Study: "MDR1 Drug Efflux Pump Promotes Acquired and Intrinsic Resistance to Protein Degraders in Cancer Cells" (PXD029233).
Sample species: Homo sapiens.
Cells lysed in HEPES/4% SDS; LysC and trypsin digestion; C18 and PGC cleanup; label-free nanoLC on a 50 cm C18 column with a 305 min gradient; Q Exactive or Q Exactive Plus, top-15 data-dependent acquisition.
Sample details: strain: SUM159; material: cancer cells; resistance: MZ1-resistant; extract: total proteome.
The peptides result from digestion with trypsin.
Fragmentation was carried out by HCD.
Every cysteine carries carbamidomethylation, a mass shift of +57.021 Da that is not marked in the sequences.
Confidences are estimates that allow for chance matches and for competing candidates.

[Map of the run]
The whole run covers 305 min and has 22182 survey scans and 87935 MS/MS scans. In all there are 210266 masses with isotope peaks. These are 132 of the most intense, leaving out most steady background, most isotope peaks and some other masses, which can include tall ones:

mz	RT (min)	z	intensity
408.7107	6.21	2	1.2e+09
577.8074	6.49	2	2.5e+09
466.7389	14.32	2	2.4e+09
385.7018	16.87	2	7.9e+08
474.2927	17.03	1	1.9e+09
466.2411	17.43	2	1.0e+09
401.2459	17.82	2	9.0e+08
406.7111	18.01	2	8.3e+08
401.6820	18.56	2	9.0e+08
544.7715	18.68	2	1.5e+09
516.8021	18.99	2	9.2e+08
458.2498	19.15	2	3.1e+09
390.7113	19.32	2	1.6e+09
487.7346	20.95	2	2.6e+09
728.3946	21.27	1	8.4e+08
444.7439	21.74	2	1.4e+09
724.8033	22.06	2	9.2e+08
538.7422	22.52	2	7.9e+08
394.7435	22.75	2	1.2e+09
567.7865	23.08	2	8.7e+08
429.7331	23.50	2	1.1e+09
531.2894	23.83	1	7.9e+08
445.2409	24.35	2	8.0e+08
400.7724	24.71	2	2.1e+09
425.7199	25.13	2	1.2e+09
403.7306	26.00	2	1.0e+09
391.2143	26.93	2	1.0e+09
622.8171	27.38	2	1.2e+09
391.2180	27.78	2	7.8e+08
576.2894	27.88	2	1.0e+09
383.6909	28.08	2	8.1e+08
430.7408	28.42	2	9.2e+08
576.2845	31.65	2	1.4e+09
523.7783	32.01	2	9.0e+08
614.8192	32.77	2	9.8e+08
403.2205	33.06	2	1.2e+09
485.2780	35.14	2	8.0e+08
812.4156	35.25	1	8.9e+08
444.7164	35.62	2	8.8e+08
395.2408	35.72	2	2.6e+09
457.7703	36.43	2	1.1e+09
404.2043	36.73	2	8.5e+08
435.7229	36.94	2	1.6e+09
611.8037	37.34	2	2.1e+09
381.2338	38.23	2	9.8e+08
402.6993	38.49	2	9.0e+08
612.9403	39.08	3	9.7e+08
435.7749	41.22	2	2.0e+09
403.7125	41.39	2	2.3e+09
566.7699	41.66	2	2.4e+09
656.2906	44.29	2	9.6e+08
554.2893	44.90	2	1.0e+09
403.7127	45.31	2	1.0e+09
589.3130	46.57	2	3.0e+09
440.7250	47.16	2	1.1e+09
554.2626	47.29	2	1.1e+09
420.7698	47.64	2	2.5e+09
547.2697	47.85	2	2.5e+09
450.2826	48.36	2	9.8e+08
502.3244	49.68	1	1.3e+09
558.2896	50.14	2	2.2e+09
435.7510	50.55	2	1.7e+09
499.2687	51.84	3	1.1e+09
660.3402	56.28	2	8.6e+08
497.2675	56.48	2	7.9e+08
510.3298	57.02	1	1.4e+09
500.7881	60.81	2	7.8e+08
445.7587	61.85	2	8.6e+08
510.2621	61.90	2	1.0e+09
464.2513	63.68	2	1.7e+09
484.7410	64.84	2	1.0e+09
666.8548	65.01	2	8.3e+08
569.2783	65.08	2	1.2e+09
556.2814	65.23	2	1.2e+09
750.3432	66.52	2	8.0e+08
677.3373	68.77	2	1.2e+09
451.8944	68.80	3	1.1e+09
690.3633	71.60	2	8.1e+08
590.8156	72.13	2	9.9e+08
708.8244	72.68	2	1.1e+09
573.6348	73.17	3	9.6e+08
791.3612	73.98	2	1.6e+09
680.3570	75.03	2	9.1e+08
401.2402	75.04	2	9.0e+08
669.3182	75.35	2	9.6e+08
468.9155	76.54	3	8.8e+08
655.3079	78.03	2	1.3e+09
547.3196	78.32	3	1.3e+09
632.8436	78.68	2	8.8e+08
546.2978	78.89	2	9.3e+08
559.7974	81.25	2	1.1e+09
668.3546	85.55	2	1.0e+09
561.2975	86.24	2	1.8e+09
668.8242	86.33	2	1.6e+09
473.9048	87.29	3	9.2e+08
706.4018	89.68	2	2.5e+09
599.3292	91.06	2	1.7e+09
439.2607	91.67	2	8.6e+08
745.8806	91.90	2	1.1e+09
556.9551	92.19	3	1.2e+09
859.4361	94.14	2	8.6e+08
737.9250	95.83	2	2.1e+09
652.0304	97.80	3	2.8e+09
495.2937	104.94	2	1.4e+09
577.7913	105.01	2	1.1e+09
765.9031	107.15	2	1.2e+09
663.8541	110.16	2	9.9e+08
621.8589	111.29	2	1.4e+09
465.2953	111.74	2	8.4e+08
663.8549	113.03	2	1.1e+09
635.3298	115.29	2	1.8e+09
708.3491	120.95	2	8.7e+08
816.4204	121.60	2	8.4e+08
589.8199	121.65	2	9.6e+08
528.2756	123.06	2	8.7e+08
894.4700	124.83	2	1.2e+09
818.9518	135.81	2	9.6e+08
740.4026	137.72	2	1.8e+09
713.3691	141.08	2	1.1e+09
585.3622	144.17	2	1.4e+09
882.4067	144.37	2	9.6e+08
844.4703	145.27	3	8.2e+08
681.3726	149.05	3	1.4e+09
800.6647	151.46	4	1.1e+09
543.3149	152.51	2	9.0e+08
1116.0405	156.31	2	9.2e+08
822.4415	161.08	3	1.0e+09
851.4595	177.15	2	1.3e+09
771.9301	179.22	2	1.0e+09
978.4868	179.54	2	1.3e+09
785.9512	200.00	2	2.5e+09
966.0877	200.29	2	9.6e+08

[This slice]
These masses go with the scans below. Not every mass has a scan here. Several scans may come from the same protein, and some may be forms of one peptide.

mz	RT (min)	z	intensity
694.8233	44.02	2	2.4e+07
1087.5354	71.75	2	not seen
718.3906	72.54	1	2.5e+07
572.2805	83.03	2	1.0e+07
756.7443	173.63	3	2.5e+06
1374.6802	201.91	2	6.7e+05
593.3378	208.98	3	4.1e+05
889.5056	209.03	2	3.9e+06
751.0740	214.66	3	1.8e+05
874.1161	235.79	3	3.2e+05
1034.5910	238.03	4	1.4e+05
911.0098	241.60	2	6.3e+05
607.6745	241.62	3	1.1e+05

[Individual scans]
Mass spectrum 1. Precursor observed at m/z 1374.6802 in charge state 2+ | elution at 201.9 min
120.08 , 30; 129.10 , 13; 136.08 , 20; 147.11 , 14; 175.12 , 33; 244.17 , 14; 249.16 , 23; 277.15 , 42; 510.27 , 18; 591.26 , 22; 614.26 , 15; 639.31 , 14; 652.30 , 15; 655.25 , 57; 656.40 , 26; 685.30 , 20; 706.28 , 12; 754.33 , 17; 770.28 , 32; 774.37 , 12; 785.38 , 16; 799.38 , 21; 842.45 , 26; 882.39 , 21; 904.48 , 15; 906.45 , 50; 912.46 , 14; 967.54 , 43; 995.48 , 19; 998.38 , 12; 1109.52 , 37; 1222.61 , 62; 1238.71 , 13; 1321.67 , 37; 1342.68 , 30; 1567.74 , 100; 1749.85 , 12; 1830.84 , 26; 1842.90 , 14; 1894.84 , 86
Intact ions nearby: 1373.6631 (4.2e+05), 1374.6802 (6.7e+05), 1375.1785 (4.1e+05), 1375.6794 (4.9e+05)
Peptide matches:
- HSQDLAFLSM[Oxidation]LNDIAAVPATAM[Oxidation]PFR (high, 90%)
Source protein: Fatty acid synthase (FASN, P49327)
Marked peaks: imm. F = 120.08, y1+ = 175.12, b6+ = 652.30, b7+ = 799.38, y8-CH4SO+ = 842.45, y8+ = 906.45, b8+ = 912.46, p-CH4SO++ = 1342.68, y16+ = 1749.85, b17+ = 1842.90

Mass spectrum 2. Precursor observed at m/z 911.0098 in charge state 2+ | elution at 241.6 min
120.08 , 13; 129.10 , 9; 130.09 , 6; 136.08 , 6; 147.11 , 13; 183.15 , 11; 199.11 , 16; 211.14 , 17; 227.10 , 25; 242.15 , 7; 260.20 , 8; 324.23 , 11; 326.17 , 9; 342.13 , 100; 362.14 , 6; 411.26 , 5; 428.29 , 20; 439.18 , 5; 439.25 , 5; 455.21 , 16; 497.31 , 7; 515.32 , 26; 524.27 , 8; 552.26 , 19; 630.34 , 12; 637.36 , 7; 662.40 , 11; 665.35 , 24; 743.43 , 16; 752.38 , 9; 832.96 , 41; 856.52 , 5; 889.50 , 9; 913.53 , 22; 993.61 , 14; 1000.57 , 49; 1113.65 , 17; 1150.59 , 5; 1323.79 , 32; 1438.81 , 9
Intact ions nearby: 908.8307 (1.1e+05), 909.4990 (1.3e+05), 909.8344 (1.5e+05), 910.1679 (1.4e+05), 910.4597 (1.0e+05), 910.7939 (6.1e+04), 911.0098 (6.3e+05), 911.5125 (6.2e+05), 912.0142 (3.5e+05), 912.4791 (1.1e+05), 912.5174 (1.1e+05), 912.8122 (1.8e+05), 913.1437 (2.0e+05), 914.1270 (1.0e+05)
Peptide matches:
- [Carbamyl]-LPEDPLLSGLLDSPALK (high, 85%)
Source protein: Fatty acid synthase (FASN, P49327)
Marked peaks: a1+ = 129.10, y1-NH3+ = 130.09, y1+ = 147.11, int PL-CO = 183.15, int PE-CO = 199.11, int PL = 211.14, int PE = 227.10, y2+ = 260.20, int PLL = 324.23, int DPL = 326.17, int PED = 342.13, y4-NH3+ = 411.26, y4+ = 428.29, int PEDP = 439.18, int DPLL = 439.25, int EDPL = 455.21, y5-H2O+ = 497.31, y5+ = 515.32, int PEDPL = 552.26, y6+ = 630.34, y13++ = 662.40, int PEDPLL = 665.35, y7+ = 743.43, y16++ = 832.96, y8+ = 856.52, y9+ = 913.53, y10+ = 1000.57, y11+ = 1113.65, y13+ = 1323.79, y14+ = 1438.81

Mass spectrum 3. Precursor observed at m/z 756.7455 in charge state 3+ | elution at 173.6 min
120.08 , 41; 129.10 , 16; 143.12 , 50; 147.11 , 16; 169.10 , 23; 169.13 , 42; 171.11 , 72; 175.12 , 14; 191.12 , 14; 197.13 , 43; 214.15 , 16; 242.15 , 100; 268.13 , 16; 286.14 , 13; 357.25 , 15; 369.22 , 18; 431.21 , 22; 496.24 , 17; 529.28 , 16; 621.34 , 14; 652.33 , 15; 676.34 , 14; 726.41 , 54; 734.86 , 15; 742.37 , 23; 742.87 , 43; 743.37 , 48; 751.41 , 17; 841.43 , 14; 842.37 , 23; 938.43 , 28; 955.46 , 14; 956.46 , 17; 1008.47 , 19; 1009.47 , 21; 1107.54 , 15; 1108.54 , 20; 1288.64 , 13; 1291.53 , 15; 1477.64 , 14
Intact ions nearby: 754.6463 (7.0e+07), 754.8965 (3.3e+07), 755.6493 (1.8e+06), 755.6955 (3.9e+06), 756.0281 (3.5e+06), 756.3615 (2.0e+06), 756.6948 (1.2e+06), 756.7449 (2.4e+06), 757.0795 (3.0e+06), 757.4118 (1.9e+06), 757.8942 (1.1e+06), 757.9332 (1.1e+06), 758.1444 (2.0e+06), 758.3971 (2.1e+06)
Peptide matches:
- QLAENLVVIGGTSM[Oxidation]LPGFLHR (low, 60%)
Source protein: Actin-related protein 10 (ACTR10, Q9NZ32), if the peptide is right
Marked peaks: imm. F = 120.08, y1+ = 175.12, a2+ = 214.15, b2+ = 242.15, b6-NH3+ = 652.33, y6+ = 726.41, b7-NH3+ = 751.41, y12+ = 1288.64

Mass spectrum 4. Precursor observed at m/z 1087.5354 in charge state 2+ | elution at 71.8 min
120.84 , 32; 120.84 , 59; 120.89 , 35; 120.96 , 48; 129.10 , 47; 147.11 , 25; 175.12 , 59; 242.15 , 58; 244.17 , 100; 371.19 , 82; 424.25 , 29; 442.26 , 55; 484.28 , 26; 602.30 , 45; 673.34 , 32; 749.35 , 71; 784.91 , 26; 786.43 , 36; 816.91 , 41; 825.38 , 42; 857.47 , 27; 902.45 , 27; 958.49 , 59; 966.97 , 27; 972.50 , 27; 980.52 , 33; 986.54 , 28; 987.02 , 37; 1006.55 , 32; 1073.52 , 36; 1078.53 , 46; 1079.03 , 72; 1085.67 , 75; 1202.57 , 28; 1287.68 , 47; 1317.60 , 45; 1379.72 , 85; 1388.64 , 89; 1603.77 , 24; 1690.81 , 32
Peptide matches:
- LQELSSKADEASELACPTPK (very high, 99%)
Source protein: Fatty acid synthase (FASN, P49327)
Marked peaks: y1-H2O+ = 129.10, y1+ = 147.11, b2+ = 242.15, y2+ = 244.17, b3+ = 371.19, y4-H2O+ = 424.25, y4+ = 442.26, b4+ = 484.28, y5+ = 602.30, y6+ = 673.34, b7+ = 786.43, b8+ = 857.47, y17++ = 902.45, y18++ = 966.97, b9+ = 972.50, y10+ = 1073.52, p-H2O++ = 1078.53, p-NH3++ = 1079.03, y11+ = 1202.57, y12+ = 1317.60, b13+ = 1388.64, y15+ = 1603.77, y16+ = 1690.81

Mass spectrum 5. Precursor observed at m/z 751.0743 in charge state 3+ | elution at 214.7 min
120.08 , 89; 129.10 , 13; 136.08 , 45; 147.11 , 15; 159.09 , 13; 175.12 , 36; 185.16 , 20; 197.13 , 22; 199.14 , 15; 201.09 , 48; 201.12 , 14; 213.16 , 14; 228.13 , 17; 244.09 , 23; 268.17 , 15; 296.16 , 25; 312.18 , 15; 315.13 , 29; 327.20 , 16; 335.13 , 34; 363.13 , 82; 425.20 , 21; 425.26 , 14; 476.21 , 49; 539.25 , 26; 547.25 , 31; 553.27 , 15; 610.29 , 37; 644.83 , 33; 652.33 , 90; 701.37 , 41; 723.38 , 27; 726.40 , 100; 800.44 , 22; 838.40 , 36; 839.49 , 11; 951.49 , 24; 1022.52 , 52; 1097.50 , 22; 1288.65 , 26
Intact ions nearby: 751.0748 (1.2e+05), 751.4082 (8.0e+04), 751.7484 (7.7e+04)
Peptide matches:
- [Gln->pyro-Glu]-QLAENLVVIGGTSM[Oxidation]LPGFLHR (high, 90%)
Source protein: Actin-related protein 10 (ACTR10, Q9NZ32)
Marked peaks: imm. F = 120.08, y1+ = 175.12, int LV-CO = 185.16, a2+ = 197.13, int VV = 199.14, int AE = 201.09, int LV = 213.16, int NL = 228.13, int EN = 244.09, a3+ = 268.17, b3+ = 296.16, y2+ = 312.18, int AEN = 315.13, int NLV = 327.20, b4+ = 425.20, y3+ = 425.26, b5+ = 539.25, y12++ = 644.83, b6+ = 652.33, y13++ = 701.37, y6+ = 726.40, y15++ = 800.44, y7+ = 839.49, y12+ = 1288.65

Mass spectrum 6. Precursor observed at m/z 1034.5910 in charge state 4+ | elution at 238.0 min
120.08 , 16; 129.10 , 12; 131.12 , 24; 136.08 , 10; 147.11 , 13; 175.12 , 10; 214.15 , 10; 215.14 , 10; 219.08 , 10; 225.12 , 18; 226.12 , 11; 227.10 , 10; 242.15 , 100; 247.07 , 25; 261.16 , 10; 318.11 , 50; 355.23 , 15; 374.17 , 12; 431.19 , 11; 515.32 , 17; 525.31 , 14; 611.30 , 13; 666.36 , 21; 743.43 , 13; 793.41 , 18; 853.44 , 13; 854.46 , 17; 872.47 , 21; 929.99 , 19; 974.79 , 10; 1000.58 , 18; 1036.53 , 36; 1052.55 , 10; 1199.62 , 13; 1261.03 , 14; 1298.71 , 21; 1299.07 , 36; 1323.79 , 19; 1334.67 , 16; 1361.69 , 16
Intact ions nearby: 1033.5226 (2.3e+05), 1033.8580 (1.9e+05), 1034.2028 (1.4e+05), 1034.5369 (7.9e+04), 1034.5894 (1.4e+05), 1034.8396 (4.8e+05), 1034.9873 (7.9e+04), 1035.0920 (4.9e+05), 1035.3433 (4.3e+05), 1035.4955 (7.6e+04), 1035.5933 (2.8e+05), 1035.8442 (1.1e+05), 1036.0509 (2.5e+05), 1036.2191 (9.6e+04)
Peptide matches:
- LQLNGNLQLELAQVLAQERPKLPEDPLLSGLLDSPALK selected as M+1 (very low, 30%)
- LQLN[Deamidated]GNLQLELAQVLAQERPKLPEDPLLSGLLDSPALK (very low, 25%)
- LQLNGN[Deamidated]LQLELAQVLAQERPKLPEDPLLSGLLDSPALK (very low, 5%)
Source protein: Fatty acid synthase (FASN, P49327), if the peptide is right
Marked peaks, taking the likeliest candidate: y1-H2O+ = 129.10, y1+ = 147.11, a2+ = 214.15, b2-NH3+ = 225.12, b2+ = 242.15, b3+ = 355.23, y5+ = 515.32, y7+ = 743.43, y10+ = 1000.58, y13+ = 1323.79

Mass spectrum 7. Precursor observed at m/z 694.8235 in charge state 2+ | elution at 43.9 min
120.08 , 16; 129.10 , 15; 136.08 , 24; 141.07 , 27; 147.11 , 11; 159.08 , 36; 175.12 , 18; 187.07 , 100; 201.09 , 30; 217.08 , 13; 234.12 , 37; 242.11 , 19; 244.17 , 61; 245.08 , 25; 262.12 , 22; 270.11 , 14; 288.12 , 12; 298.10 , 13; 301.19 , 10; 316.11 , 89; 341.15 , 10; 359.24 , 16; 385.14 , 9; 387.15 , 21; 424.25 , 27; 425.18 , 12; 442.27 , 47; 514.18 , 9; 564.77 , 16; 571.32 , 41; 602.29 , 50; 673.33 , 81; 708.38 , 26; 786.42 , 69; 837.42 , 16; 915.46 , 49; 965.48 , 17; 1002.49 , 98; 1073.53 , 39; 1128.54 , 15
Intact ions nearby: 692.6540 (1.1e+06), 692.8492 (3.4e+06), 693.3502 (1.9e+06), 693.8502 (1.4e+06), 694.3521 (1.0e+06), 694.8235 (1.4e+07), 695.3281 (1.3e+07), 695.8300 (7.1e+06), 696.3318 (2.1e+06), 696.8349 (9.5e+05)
Compared with scan 4, this peptide measures about 785.42 Da lighter. Shared peaks include that scan's y1+, y2+, y4+, y5+, y6+ and y10+.
Peptide matches:
- ADEASELACPTPK (very high, 99%)
Source protein: Fatty acid synthase (FASN, P49327)
Marked peaks: y1-H2O+ = 129.10, y1+ = 147.11, a2+ = 159.08, b2+ = 187.07, int EA = 201.09, int SE = 217.08, y2+ = 244.17, int DE = 245.08, a3+ = 288.12, b3-H2O+ = 298.10, b3+ = 316.11, b4+ = 387.15, y4-H2O+ = 424.25, y4+ = 442.27, y5+ = 602.29, y6+ = 673.33, y7+ = 786.42, y8+ = 915.46, y9+ = 1002.49, y10+ = 1073.53
Looks chimeric with: NFYQEHPDLAR (2+, m/z 695.33): y1+ = 175.12, b2+ = 262.12, y3+ = 359.24, b3+ = 425.18, y5+ = 571.32, y6+ = 708.38, y7+ = 837.42, y8+ = 965.48, y9+ = 1128.54

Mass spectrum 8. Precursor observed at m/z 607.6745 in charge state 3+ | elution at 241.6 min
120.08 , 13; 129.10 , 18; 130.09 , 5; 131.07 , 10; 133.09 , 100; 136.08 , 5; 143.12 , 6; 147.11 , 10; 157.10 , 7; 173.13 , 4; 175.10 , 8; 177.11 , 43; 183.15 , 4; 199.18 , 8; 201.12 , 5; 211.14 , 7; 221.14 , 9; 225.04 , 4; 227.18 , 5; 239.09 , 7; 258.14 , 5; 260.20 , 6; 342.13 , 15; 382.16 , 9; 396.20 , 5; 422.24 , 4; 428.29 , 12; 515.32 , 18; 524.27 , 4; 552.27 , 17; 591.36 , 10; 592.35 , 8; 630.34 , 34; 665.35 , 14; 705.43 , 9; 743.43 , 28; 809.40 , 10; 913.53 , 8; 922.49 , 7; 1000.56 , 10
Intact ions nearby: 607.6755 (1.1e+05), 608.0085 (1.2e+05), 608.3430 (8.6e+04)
Same neutral mass and time as scan 2, whose y2+, y4+, y5+, y6+, y7+, y9+ and y10+ are here too. So this is probably the same peptide, although on its own this scan gives no match.
Peptide matches: no reliable match

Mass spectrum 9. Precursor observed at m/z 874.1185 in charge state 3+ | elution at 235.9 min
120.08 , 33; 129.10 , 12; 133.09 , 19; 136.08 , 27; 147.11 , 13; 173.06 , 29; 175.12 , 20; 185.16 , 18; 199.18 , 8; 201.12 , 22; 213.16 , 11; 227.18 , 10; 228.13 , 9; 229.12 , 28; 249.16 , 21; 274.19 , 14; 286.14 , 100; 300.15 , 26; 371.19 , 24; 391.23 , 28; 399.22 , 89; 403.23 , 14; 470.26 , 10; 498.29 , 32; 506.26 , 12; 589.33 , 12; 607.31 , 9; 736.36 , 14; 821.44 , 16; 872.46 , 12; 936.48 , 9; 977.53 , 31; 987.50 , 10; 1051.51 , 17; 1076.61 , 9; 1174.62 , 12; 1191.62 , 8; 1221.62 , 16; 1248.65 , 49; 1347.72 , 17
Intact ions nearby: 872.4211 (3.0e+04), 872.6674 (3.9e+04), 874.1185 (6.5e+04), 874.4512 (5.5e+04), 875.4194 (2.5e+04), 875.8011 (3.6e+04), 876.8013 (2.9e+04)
Peptide matches:
- DLAAVNLDSSLADLGLDSLM[Oxidation]SVEVR selected as M+1 (high, 95%)
Source protein: Fatty acid synthase (FASN, P49327)
Marked peaks: y1+ = 175.12, a2+ = 201.12, b2+ = 229.12, y2+ = 274.19, int DLG = 286.14, b3+ = 300.15, b4+ = 371.19, int DLGL = 399.22, y3+ = 403.23, b5+ = 470.26, y5+ = 589.33, y6+ = 736.36, y8+ = 936.48, y9+ = 1051.51, y11+ = 1221.62

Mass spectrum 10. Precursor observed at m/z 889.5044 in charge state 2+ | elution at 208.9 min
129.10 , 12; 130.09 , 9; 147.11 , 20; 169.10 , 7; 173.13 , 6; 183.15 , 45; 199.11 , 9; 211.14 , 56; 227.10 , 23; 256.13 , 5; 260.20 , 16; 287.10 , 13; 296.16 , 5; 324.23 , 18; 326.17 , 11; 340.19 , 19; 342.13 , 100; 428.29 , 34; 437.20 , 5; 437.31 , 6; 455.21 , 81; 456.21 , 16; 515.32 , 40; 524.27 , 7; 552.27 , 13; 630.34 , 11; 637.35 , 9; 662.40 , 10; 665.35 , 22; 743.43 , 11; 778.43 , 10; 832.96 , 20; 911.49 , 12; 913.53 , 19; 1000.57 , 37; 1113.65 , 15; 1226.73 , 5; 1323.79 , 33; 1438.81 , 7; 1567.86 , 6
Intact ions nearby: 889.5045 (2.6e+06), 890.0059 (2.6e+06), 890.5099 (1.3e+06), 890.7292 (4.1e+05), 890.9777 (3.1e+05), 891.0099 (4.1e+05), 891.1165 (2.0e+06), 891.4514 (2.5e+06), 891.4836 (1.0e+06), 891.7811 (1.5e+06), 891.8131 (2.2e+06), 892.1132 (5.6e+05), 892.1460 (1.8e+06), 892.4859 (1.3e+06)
Relative to scan 2, this peptide measures about 43.01 Da lighter. The peaks in common include that scan's y7+, y9+, y10+, y11+, y13+, y13++, y14+ and y16++.
Peptide matches:
- LPEDPLLSGLLDSPALK (very high, 99%)
Source protein: Fatty acid synthase (FASN, P49327)
Marked peaks: y1-H2O+ = 129.10, y1-NH3+ = 130.09, y1+ = 147.11, int PA = 169.10, a2+ = 183.15, int PE-CO = 199.11, b2+ = 211.14, int PE = 227.10, int SPA = 256.13, y2+ = 260.20, int PLL = 324.23, int DPL = 326.17, b3+ = 340.19, int PED = 342.13, y4+ = 428.29, b4-H2O+ = 437.20, b4+ = 455.21, y5+ = 515.32, a5+ = 524.27, b5+ = 552.27, y6+ = 630.34, a6+ = 637.35, y13++ = 662.40, b6+ = 665.35, y7+ = 743.43, b7+ = 778.43, y16++ = 832.96, y9+ = 913.53, y10+ = 1000.57, y11+ = 1113.65, y12+ = 1226.73, y13+ = 1323.79, y14+ = 1438.81, y15+ = 1567.86

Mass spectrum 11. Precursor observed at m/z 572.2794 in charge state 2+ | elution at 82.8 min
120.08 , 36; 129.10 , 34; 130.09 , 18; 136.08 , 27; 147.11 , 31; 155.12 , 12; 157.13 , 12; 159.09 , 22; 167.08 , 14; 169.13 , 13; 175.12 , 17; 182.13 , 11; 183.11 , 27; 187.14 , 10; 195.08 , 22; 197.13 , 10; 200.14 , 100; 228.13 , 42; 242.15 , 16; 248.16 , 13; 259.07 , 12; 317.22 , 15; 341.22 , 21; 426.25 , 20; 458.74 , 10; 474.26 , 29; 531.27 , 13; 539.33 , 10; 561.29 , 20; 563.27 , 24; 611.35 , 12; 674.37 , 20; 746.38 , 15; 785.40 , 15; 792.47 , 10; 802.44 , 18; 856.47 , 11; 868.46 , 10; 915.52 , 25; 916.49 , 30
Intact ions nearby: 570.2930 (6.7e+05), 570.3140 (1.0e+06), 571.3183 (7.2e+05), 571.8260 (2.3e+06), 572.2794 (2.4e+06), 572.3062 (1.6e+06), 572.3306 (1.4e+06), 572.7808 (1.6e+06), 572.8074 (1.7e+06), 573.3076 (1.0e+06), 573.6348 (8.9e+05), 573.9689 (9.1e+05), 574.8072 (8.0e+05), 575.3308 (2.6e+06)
Peptide matches:
- QM[Oxidation]QEFFGLK (very high, 99%)
Source protein: Interstitial collagenase (MMP1, P03956)
Marked peaks: imm. F = 120.08, y1-H2O+ = 129.10, y1-NH3+ = 130.09, y1+ = 147.11, b2-NH3+ = 259.07, y3+ = 317.22, p-H2O++ = 563.27, y5+ = 611.35, y7+ = 868.46
Looks chimeric with: NLLQLSPETK (2+, m/z 571.83): b2+ = 228.13, y2+ = 248.16, b3+ = 341.22, y4+ = 474.26, y5+ = 561.29, y6+ = 674.37, y8+ = 915.52

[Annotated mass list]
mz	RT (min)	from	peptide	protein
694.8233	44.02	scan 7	ADEASELACPTPK	FASN
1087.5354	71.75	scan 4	LQELSSKADEASELACPTPK	FASN
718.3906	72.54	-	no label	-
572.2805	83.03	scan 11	QM[Oxidation]QEFFGLK	MMP1
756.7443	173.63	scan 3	QLAENLVVIGGTSM[Oxidation]LPGFLHR (uncertain)	ACTR10, if the peptide is right
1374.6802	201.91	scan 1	HSQDLAFLSM[Oxidation]LNDIAAVPATAM[Oxidation]PFR	FASN
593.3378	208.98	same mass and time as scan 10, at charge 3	LPEDPLLSGLLDSPALK	FASN
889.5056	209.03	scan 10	LPEDPLLSGLLDSPALK	FASN
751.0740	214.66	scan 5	[Gln->pyro-Glu]-QLAENLVVIGGTSM[Oxidation]LPGFLHR	ACTR10
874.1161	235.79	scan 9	DLAAVNLDSSLADLGLDSLM[Oxidation]SVEVR selected as M+1	FASN
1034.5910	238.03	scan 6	LQLNGNLQLELAQVLAQERPKLPEDPLLSGLLDSPALK selected as M+1 (only a guess)	FASN, if the peptide is right
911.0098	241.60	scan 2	[Carbamyl]-LPEDPLLSGLLDSPALK	FASN
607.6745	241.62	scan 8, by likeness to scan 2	[Carbamyl]-LPEDPLLSGLLDSPALK	FASN

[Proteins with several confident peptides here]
- Scans 1, 2, 4, 7, 9 and 10: 5 peptides of Fatty acid synthase (FASN, P49327). These scans cover residues 444-468, 1209-1225, 2139-2163 and 2187-2206 of its 2511 residues. Scan 6 may belong here too.